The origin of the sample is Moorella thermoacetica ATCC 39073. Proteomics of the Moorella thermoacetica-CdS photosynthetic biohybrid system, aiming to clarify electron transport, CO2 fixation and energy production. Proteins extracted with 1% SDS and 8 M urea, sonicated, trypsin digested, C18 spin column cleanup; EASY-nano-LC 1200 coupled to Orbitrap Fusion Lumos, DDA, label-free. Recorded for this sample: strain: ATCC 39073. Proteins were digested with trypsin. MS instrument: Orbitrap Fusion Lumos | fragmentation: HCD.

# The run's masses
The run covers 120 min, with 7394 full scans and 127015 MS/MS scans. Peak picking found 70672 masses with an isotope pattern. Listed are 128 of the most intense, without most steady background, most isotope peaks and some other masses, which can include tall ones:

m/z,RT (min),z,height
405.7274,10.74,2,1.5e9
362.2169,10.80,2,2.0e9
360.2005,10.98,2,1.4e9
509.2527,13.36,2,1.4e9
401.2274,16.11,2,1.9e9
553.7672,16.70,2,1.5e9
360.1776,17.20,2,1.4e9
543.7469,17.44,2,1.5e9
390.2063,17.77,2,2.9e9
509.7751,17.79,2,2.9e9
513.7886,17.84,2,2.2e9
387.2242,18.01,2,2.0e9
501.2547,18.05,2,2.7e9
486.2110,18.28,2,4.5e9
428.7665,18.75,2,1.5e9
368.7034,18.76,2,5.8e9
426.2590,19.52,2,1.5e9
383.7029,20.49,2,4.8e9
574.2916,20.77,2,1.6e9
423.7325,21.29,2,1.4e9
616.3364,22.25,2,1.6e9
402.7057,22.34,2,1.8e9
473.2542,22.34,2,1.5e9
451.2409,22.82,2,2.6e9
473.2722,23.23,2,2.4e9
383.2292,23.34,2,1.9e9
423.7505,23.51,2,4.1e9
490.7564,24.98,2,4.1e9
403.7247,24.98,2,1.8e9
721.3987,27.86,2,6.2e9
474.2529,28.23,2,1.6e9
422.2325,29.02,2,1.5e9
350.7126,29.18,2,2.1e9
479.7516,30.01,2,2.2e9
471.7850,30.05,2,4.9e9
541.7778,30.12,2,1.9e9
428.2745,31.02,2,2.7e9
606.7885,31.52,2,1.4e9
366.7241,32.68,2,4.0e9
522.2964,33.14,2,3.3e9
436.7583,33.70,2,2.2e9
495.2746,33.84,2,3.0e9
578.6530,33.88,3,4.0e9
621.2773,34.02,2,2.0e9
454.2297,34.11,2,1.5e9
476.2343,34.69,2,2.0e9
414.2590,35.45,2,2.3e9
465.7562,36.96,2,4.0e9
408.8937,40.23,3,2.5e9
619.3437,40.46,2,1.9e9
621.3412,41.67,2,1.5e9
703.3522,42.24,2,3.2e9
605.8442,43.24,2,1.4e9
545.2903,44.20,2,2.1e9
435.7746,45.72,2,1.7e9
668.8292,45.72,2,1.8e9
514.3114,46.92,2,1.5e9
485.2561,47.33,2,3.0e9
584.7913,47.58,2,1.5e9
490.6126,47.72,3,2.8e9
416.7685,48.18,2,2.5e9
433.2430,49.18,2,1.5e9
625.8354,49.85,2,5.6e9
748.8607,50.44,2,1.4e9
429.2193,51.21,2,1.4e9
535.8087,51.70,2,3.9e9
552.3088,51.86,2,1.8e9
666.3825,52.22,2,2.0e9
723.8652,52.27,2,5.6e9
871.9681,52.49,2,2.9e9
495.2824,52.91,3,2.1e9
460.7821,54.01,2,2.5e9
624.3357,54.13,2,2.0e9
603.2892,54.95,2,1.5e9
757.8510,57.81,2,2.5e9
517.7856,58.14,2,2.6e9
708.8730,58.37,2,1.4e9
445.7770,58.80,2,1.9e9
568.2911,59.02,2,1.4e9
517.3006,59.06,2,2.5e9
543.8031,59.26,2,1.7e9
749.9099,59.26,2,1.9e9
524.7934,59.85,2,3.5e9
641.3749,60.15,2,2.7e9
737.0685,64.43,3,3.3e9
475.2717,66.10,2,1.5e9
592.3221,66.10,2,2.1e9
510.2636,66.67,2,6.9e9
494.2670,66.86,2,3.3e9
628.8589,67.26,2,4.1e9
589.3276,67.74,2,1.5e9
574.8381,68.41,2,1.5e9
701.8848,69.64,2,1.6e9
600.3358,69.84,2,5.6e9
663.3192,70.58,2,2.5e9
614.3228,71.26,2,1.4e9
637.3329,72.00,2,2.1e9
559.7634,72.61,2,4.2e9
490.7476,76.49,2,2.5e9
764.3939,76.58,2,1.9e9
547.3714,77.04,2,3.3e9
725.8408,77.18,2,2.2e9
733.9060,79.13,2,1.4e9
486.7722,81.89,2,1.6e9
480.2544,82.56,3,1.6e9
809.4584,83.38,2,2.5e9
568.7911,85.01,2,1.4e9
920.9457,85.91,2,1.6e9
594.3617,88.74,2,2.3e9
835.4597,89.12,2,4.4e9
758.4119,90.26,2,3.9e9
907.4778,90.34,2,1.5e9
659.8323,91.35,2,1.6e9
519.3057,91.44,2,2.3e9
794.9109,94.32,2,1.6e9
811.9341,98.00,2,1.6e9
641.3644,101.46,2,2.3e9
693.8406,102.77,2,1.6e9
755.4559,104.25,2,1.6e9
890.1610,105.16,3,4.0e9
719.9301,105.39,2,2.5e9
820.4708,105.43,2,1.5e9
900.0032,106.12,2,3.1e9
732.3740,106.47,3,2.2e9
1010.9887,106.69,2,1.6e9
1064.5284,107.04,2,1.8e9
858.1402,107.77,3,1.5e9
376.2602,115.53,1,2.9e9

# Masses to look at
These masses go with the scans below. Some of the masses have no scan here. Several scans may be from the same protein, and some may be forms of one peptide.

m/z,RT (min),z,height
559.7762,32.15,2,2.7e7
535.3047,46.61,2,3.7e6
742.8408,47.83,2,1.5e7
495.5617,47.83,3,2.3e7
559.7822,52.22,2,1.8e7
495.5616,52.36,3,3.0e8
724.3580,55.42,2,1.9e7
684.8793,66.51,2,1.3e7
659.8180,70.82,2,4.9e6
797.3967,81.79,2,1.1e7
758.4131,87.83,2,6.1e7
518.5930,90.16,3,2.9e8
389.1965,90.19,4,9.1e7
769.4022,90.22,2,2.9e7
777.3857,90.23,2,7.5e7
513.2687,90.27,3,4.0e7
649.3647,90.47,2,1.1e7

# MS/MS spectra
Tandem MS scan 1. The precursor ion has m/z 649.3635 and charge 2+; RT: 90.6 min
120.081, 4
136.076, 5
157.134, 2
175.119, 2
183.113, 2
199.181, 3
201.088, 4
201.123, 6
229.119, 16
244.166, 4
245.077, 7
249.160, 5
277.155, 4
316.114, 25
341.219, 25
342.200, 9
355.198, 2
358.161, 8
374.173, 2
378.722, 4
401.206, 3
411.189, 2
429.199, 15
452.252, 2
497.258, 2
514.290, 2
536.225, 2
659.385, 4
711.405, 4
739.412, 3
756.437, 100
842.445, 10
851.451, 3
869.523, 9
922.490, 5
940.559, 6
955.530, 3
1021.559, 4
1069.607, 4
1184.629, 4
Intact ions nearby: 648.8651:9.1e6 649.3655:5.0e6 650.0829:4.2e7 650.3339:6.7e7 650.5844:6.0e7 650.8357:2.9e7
Candidate: IDEALPGSLVAGR [high]
Assigned peaks:
  175.119 y1 +R
  659.385 y7
  756.437 y8 +P
  378.722 y8(2+)
  869.523 y9 +L
  940.559 y10 +A
  1069.607 y11 +E
  1184.629 y12 +D
  229.119 b2 +ID
  358.161 b3 +E
  429.199 b4 +A
  739.412 y8-NH3
  411.189 b4-H2O
  201.123 a2
  401.206 a4
  201.088 int. EA
  245.077 int. DE
  316.114 int. DEA
  341.219 int. LVAG
  355.198 int. LPGS

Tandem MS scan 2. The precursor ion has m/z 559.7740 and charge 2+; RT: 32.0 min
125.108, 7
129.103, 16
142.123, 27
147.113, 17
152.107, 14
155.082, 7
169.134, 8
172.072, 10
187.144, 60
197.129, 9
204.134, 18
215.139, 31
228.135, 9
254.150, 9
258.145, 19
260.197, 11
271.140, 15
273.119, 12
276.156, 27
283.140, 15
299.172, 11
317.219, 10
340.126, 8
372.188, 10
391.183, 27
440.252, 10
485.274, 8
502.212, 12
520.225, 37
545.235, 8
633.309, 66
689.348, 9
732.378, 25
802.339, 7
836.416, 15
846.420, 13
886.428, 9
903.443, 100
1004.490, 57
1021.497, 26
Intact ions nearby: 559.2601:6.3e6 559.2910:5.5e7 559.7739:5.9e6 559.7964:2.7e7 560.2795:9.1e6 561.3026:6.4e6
Candidate: PGQFDQEIGK [fairly high]
Assigned peaks:
  147.113 y1 +K
  204.134 y2 +G
  317.219 y3 +I
  689.348 y6 +DQE
  836.416 y7 +F
  1021.497 y9 +GQ
  155.082 b2 +PG
  283.140 b3 +Q
  545.235 b5 +FD
  802.339 b7 +QE
  129.103 y1-H2O

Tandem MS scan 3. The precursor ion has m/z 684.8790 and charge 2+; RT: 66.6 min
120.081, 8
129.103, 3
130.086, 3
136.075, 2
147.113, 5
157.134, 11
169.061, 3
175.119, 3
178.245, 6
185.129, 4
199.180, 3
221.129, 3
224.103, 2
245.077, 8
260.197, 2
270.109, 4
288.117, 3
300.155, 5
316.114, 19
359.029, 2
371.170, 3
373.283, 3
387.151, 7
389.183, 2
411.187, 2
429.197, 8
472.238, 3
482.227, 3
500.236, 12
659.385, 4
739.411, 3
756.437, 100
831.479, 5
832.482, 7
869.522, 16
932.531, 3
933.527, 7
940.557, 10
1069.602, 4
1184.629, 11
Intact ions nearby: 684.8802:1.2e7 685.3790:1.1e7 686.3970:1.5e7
Relative to scan 1, the neutral mass is about 71.03 Da heavier. The peaks in common include that scan's y1, y7, y8, y9, y10, y11 and y12. Shifted by that mass: scan 1's b2 to 300.155 (b3 here), b3 to 429.197 (b4 here), b4 to 500.236 (b5 here).
Candidate: AIDEALPGSLVAGR [high]
Assigned peaks:
  175.119 y1 +R
  659.385 y7
  756.437 y8 +P
  869.522 y9 +L
  940.557 y10 +A
  1069.602 y11 +E
  1184.629 y12 +D
  185.129 b2 +AI
  300.155 b3 +D
  429.197 b4 +E
  500.236 b5 +A
  739.411 y8-NH3
  411.187 b4-H2O
  482.227 b5-H2O
  157.134 a2
  472.238 a5
  245.077 int. DE
  316.114 int. DEA

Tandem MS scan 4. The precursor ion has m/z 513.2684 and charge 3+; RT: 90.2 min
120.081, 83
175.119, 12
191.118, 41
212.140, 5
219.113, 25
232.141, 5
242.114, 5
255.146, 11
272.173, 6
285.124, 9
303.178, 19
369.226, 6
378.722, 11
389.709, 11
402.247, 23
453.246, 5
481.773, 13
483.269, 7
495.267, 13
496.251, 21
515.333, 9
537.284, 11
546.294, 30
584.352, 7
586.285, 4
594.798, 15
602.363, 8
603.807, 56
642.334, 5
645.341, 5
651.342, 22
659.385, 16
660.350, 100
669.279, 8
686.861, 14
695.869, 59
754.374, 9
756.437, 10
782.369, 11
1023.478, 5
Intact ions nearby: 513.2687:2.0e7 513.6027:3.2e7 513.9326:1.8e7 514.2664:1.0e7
Against scan 3, the neutral mass is about 169.04 Da heavier. Recurring here: that scan's y1, y7 and y8.
Candidate: FAIDEALPGSLVAGR + a sodium ion in place of a proton (+21.982 Da) (site open) [fairly high]
Assigned peaks:
  175.119 y1 +R
  232.141 y2 +G
  303.178 y3 +A
  402.247 y4 +V
  515.333 y5 +L
  602.363 y6 +S
  659.385 y7 +G
  756.437 y8 +P
  378.722 y8(2+)
  546.294 y11(2+) +E[+21.9819]AL
  603.807 y12(2+) +D
  660.350 y13(2+) +I
  695.869 y14(2+) +A
  219.113 b2 +FA
  782.369 b7
  1023.478 b10 +PGS
  584.352 y6-H2O
  537.284 y11-H2O(2+)
  594.798 y12-H2O(2+)
  651.342 y13-H2O(2+)
  686.861 y14-H2O(2+)
  191.118 a2
  754.374 a7
  242.114 int. PGS
  120.081 F immonium

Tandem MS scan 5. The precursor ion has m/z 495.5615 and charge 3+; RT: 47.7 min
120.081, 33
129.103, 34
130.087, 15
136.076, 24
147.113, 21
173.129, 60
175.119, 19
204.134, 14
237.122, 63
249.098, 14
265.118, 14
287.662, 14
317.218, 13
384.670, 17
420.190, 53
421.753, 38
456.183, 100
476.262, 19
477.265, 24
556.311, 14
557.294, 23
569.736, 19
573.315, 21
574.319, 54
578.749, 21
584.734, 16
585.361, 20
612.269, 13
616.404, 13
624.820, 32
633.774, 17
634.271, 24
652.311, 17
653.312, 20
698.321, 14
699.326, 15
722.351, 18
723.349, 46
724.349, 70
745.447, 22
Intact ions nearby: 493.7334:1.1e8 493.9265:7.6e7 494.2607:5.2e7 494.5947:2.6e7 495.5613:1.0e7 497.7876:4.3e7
Against scan 2, the neutral mass is about 366.13 Da heavier. Recurring here: scan 2's y1, y2 and y3.
Candidate: SIQPGQFDQEIGK with a calcium ion in place of two protons (+37.947 Da); the site is not settled [fairly high]
Assigned peaks:
  147.113 y1 +K
  204.134 y2 +G
  317.218 y3 +I
  574.319 y5 +QE
  287.662 y5(2+)
  578.749 y10(2+)
  699.326 y12(2+) +IQ
  129.103 y1-H2O
  130.087 y1-NH3
  556.311 y5-H2O
  557.294 y5-NH3
  633.774 y11-H2O(2+)
  634.271 y11-NH3(2+)
  173.129 a2
  120.081 F immonium

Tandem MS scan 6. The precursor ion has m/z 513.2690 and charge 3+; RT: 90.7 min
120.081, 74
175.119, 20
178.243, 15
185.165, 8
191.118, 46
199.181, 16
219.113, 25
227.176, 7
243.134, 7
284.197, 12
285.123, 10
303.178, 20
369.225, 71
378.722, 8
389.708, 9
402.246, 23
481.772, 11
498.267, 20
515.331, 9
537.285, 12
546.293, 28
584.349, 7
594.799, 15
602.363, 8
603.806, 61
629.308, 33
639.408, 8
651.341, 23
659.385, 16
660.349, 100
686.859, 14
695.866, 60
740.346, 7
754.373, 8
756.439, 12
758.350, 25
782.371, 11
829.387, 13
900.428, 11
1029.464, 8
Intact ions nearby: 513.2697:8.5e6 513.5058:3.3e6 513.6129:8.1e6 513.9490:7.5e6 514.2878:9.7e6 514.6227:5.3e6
The same precursor as scan 4 and at about the same time. Recurring here: scan 4's y6, y7, y8, y8(2+), y11(2+), y12(2+), y13(2+) and y14(2+).
Candidate: FAIDEALPGSLVAGR with a sodium ion in place of a proton (+21.982 Da) (unlocalised) [fairly high]
Assigned peaks:
  175.119 y1 +R
  303.178 y3 +AG
  402.246 y4 +V
  515.331 y5 +L
  602.363 y6 +S
  659.385 y7 +G
  756.439 y8 +P
  378.722 y8(2+)
  546.293 y11(2+) +E[+21.9819]AL
  603.806 y12(2+) +D
  660.349 y13(2+) +I
  695.866 y14(2+) +A
  219.113 b2 +FA
  782.371 b7
  584.349 y6-H2O
  537.285 y11-H2O(2+)
  594.799 y12-H2O(2+)
  651.341 y13-H2O(2+)
  686.859 y14-H2O(2+)
  191.118 a2
  754.373 a7
  284.197 int. LVA
  120.081 F immonium

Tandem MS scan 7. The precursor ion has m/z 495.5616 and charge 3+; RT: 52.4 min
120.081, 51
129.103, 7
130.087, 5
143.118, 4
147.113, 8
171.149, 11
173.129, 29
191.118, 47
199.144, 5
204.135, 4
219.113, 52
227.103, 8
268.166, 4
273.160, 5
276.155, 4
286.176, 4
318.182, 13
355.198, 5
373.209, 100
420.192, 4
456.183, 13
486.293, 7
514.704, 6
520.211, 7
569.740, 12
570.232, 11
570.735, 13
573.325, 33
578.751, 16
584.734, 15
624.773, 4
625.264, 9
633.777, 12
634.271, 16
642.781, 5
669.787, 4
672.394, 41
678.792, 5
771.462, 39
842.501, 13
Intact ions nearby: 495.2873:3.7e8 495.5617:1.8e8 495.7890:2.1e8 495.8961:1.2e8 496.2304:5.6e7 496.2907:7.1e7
Candidate: SIQPGQFDQEIGK plus a calcium ion in place of two protons (+37.947 Da), site not determined [low]
Assigned peaks:
  147.113 y1 +K
  204.135 y2 +G
  578.751 y10(2+)
  642.781 y11(2+) +Q
  129.103 y1-H2O
  130.087 y1-NH3
  569.740 y10-H2O(2+)
  570.232 y10-NH3(2+)
  633.777 y11-H2O(2+)
  634.271 y11-NH3(2+)
  173.129 a2
  120.081 F immonium
  570.735 y10-NH3(2+)+i

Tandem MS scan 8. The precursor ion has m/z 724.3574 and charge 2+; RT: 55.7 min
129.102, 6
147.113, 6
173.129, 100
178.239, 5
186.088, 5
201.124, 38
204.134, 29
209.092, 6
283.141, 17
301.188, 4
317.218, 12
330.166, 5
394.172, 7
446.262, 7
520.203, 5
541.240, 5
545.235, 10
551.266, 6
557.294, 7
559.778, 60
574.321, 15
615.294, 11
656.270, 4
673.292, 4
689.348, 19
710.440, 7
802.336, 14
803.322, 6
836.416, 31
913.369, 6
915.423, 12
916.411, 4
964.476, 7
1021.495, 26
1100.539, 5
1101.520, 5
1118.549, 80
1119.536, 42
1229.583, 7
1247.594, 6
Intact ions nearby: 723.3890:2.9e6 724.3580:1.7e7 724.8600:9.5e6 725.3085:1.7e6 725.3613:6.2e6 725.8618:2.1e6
Against scan 5, the neutral mass is about 36.96 Da lighter. Shared peaks include scan 5's y1, y2, y3 and y5.
Candidate: SIQ[+0.9840]PGQFDQEIGK [high]
Assigned peaks:
  147.113 y1 +K
  204.134 y2 +G
  317.218 y3 +I
  446.262 y4 +E
  574.321 y5 +Q
  689.348 y6 +D
  836.416 y7 +F
  964.476 y8 +Q
  1021.495 y9 +G
  1118.549 y10 +P
  559.778 y10(2+)
  1247.594 y11 +Q[+0.9840]
  201.124 b2 +SI
  330.166 b3 +Q[+0.9840]
  129.102 y1-H2O
  557.294 y5-NH3
  1100.539 y10-H2O
  1101.520 y10-NH3
  551.266 y10-NH3(2+)
  1229.583 y11-H2O
  615.294 y11-H2O(2+)
  173.129 a2
  186.088 int. GQ
  283.141 int. PGQ
  520.203 int. FDQE
  545.235 int. PGQFD
  673.292 int. PGQFDQ

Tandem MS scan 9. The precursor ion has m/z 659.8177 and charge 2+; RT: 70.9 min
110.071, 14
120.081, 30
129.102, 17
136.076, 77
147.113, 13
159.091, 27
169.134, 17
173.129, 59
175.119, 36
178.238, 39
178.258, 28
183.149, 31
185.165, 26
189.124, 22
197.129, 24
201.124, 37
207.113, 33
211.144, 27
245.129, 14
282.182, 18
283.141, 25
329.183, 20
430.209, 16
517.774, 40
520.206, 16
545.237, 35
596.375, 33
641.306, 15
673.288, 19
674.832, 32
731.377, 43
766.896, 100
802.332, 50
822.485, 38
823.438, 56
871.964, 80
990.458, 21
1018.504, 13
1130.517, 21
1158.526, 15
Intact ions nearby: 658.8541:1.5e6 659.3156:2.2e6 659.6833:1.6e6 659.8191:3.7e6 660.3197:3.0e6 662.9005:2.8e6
Candidate: SIQPGQFDQEIG [low]
Assigned peaks:
  189.124 y2 +IG
  990.458 y9
  201.124 b2 +SI
  329.183 b3 +Q
  1130.517 b10
  173.129 a2
  120.081 F immonium

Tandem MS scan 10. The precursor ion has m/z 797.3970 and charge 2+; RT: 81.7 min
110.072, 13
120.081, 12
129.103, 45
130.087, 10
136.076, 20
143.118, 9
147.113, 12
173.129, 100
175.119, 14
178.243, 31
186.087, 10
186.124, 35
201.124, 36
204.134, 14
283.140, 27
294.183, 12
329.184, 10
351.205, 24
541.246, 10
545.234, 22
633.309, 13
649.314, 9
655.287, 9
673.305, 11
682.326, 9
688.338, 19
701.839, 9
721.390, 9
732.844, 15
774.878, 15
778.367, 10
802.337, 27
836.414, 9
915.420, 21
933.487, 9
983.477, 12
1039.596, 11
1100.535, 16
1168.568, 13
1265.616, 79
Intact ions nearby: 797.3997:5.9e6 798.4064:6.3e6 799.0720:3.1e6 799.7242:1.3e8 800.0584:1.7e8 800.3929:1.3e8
Candidate: SIQPGQFDQEIGKF [high]
Assigned peaks:
  294.183 y2 +KF
  351.205 y3 +G
  721.390 y6 +QEI
  836.414 y7 +D
  983.477 y8 +F
  1168.568 y10 +GQ
  1265.616 y11 +P
  633.309 y11(2+)
  201.124 b2 +SI
  329.184 b3 +Q
  688.338 y12-H2O(2+)
  173.129 a2
  186.087 int. GQ
  186.124 int. GK
  283.140 int. QPG
  545.234 int. PGQFD
  120.081 F immonium

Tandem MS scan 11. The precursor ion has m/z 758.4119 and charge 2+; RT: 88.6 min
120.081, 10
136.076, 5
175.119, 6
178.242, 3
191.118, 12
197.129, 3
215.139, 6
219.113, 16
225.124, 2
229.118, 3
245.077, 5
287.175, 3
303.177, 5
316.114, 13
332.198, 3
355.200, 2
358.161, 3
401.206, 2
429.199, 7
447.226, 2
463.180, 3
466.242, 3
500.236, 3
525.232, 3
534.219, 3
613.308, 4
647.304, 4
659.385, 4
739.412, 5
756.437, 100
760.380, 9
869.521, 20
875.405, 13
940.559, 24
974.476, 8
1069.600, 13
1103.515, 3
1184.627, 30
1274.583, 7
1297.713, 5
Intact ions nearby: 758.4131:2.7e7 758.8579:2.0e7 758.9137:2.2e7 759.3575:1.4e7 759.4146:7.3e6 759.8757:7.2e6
Compared with scan 4, this peptide measures about 21.97 Da lighter. The peaks in common include that scan's b2, y1, y3, y7 and y8.
Candidate: FAIDEALPGSLVAGR [high]
Assigned peaks:
  175.119 y1 +R
  303.177 y3 +AG
  659.385 y7
  756.437 y8 +P
  869.521 y9 +L
  940.559 y10 +A
  1069.600 y11 +E
  1184.627 y12 +D
  1297.713 y13 +I
  219.113 b2 +FA
  332.198 b3 +I
  447.226 b4 +D
  647.304 b6 +EA
  739.412 y8-NH3
  191.118 a2
  229.118 int. ID
  245.077 int. DE
  316.114 int. DEA
  355.200 int. LPGS
  358.161 int. IDE
  429.199 int. AIDE
  120.081 F immonium
Likely also present: ELGNEVDFFYGAR [z=2] - y4 466.242, y5 613.308, y6 760.380, y7 875.405, y8 974.476, y9 1103.515, y11 1274.583

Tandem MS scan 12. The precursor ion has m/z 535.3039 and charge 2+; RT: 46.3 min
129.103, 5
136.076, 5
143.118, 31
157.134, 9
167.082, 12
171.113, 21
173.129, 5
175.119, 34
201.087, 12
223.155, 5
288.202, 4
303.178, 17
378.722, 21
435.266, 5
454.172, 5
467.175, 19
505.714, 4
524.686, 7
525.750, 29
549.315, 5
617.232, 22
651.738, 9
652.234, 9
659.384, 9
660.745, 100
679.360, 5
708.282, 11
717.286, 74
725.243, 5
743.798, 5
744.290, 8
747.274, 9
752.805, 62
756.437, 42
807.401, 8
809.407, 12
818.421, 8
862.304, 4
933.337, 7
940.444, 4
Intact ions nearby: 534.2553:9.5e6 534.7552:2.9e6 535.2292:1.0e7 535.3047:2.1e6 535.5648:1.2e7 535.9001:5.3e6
Against scan 1, the neutral mass is about 228.12 Da lighter. The peaks in common include scan 1's y1, y7, y8 and y8(2+).
Candidate: EALPGSLVAGR [high]
Assigned peaks:
  175.119 y1 +R
  303.178 y3 +AG
  659.384 y7
  756.437 y8 +P
  378.722 y8(2+)
  435.266 y9(2+) +L
  201.087 b2 +EA

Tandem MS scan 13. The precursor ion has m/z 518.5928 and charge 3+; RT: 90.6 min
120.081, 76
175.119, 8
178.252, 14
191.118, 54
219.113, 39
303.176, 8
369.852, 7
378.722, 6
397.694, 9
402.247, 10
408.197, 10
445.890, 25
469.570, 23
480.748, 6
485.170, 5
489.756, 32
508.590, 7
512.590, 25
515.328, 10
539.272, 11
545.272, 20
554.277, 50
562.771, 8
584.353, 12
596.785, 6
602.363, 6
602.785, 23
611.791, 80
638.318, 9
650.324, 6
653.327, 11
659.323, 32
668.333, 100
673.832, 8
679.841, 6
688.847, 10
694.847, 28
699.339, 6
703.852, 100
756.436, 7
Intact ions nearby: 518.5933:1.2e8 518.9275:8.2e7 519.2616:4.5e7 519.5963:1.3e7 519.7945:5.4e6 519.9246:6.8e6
Compared with scan 11, the neutral mass is about 37.95 Da heavier. Recurring here: that scan's b2, y1, y3 and y8.
Candidate: FAIDEALPGSLVAGR and a calcium ion in place of two protons (+37.947 Da), position not fixed by the fragments [fairly high]
Assigned peaks:
  175.119 y1 +R
  303.176 y3 +AG
  402.247 y4 +V
  515.328 y5 +L
  602.363 y6 +S
  756.436 y8 +PG
  378.722 y8(2+)
  554.277 y11(2+) +E[+37.9469]AL
  611.791 y12(2+) +D
  408.197 y12(3+)
  668.333 y13(2+) +I
  445.890 y13(3+)
  703.852 y14(2+) +A
  469.570 y14(3+)
  219.113 b2 +FA
  584.353 y6-H2O
  545.272 y11-H2O(2+)
  602.785 y12-H2O(2+)
  659.323 y13-H2O(2+)
  694.847 y14-H2O(2+)
  191.118 a2
  512.590 parent-H2O(3+)
  120.081 F immonium

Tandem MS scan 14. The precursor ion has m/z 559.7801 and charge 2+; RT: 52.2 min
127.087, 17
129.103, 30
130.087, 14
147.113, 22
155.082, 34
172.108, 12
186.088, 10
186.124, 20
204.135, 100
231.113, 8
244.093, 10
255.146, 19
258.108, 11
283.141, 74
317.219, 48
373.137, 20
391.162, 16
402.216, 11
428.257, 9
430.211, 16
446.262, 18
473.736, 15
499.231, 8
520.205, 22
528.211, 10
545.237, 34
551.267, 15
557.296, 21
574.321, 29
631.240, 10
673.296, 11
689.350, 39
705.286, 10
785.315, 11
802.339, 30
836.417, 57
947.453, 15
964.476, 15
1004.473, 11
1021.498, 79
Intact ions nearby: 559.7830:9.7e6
Same precursor as scan 2, but 20 min later. Shared peaks include that scan's b5, b7, y1, y2, y3, y6, y7 and y9.
Candidate: PGQFDQEIGK [high]
Assigned peaks:
  147.113 y1 +K
  204.135 y2 +G
  317.219 y3 +I
  446.262 y4 +E
  574.321 y5 +Q
  689.350 y6 +D
  836.417 y7 +F
  964.476 y8 +Q
  1021.498 y9 +G
  155.082 b2 +PG
  283.141 b3 +Q
  430.211 b4 +F
  545.237 b5 +D
  673.296 b6 +Q
  802.339 b7 +E
  129.103 y1-H2O
  130.087 y1-NH3
  186.124 y2-H2O
  557.296 y5-NH3
  947.453 y8-NH3
  473.736 y8-H2O(2+)
  1004.473 y9-NH3
  528.211 b5-NH3
  785.315 b7-NH3
  127.087 a2
  255.146 a3
  402.216 a4
  551.267 parent-NH3(2+)
  186.088 int. GQ
  244.093 int. DQ
  258.108 int. QE
  373.137 int. DQE
  391.162 int. QFD
  520.205 int. FDQE

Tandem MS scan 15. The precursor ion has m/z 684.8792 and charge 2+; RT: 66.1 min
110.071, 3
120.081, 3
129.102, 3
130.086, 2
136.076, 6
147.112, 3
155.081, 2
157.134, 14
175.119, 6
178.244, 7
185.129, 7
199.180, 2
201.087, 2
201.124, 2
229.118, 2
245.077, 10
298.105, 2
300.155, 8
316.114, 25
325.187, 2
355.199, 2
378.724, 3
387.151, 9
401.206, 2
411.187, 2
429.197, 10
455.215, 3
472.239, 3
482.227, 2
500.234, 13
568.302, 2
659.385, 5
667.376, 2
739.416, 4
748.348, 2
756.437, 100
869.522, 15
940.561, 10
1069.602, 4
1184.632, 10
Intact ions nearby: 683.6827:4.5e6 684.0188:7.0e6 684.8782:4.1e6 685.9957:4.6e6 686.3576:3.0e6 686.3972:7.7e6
The same precursor as scan 3 and at about the same time. Shared peaks include that scan's b5, y1, y7, y8, y9, y10, y11 and y12.
Candidate: AIDEALPGSLVAGR [high]
Assigned peaks:
  175.119 y1 +R
  659.385 y7
  756.437 y8 +P
  378.724 y8(2+)
  869.522 y9 +L
  940.561 y10 +A
  1069.602 y11 +E
  1184.632 y12 +D
  185.129 b2 +AI
  300.155 b3 +D
  429.197 b4 +E
  500.234 b5 +A
  739.416 y8-NH3
  411.187 b4-H2O
  482.227 b5-H2O
  157.134 a2
  401.206 a4
  472.239 a5
  155.081 int. PG
  201.087 int. EA
  201.124 int. SL
  229.118 int. ID
  245.077 int. DE
  298.105 int. DEA-H2O
  316.114 int. DEA
  355.199 int. LPGS

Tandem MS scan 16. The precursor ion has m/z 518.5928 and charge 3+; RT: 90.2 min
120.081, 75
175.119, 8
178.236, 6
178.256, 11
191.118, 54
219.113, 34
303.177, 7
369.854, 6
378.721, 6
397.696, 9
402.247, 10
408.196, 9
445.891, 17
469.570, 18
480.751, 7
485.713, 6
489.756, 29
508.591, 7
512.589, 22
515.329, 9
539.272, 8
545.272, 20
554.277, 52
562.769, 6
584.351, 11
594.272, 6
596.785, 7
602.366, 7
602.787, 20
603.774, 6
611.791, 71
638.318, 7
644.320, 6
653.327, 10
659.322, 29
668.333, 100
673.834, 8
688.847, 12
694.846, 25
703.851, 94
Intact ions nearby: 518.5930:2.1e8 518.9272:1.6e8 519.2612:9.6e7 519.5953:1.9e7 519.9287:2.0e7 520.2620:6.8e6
Same precursor as scan 13 and at about the same time. The peaks in common include that scan's y8(2+), y11(2+), y12(2+), y12(3+), y13(2+), y13(3+), y14(2+) and y14(3+).
Candidate: FAIDEALPGSLVAGR and a calcium ion in place of two protons (+37.947 Da), position not fixed by the fragments [fairly high]
Assigned peaks:
  175.119 y1 +R
  303.177 y3 +AG
  402.247 y4 +V
  515.329 y5 +L
  602.366 y6 +S
  378.721 y8(2+) +PG
  554.277 y11(2+) +E[+37.9469]AL
  611.791 y12(2+) +D
  408.196 y12(3+)
  668.333 y13(2+) +I
  445.891 y13(3+)
  703.851 y14(2+) +A
  469.570 y14(3+)
  219.113 b2 +FA
  584.351 y6-H2O
  545.272 y11-H2O(2+)
  602.787 y12-H2O(2+)
  659.322 y13-H2O(2+)
  694.846 y14-H2O(2+)
  191.118 a2
  512.589 parent-H2O(3+)
  120.081 F immonium

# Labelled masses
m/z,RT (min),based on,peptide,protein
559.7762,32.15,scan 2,PGQFDQEIGK,Copper amine oxidase-like protein (Q2RG10)
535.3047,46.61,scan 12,EALPGSLVAGR,Copper amine oxidase-like protein (Q2RG10)
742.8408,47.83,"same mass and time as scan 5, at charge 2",SIQPGQFDQEIGK + a calcium ion in place of two protons (+37.947 Da) (site open),Copper amine oxidase-like protein (Q2RG10)
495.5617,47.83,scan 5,SIQPGQFDQEIGK with a calcium ion in place of two protons (+37.947 Da); the site is not settled,Copper amine oxidase-like protein (Q2RG10)
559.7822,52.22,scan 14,PGQFDQEIGK,Copper amine oxidase-like protein (Q2RG10)
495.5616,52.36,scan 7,SIQPGQFDQEIGK with a calcium ion in place of two protons (+37.947 Da); the site is not settled (only a guess),"Copper amine oxidase-like protein (Q2RG10), if the peptide is right"
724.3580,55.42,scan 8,SIQ[+0.9840]PGQFDQEIGK,Copper amine oxidase-like protein (Q2RG10)
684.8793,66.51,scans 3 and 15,AIDEALPGSLVAGR,Copper amine oxidase-like protein (Q2RG10)
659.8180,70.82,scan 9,SIQPGQFDQEIG (uncertain),"Copper amine oxidase-like protein (Q2RG10), if the peptide is right"
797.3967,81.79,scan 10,SIQPGQFDQEIGKF,Copper amine oxidase-like protein (Q2RG10)
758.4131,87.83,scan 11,FAIDEALPGSLVAGR,Copper amine oxidase-like protein (Q2RG10)
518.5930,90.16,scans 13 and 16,"FAIDEALPGSLVAGR, carrying a calcium ion in place of two protons (+37.947 Da) at an undetermined site",Copper amine oxidase-like protein (Q2RG10)
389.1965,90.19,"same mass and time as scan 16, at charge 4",FAIDEALPGSLVAGR with a calcium ion in place of two protons (+37.947 Da) (unlocalised),Copper amine oxidase-like protein (Q2RG10)
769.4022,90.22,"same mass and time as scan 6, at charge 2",FAIDEALPGSLVAGR + a sodium ion in place of a proton (+21.982 Da) (site open),Copper amine oxidase-like protein (Q2RG10)
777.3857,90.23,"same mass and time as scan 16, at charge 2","FAIDEALPGSLVAGR and a calcium ion in place of two protons (+37.947 Da), position not fixed by the fragments",Copper amine oxidase-like protein (Q2RG10)
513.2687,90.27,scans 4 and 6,FAIDEALPGSLVAGR with a sodium ion in place of a proton (+21.982 Da) (unlocalised),Copper amine oxidase-like protein (Q2RG10)
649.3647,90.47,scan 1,IDEALPGSLVAGR,Copper amine oxidase-like protein (Q2RG10)

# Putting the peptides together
- Scans 1, 2, 3, 4, 5, 6, 8, 10, 11, 12, 13, 14, 15 and 16: 7 peptides of Copper amine oxidase-like protein (Moth_2343, Q2RG10). These scans cover residues 331-358 of its 751 residues. Scans 7 and 9 may belong here too.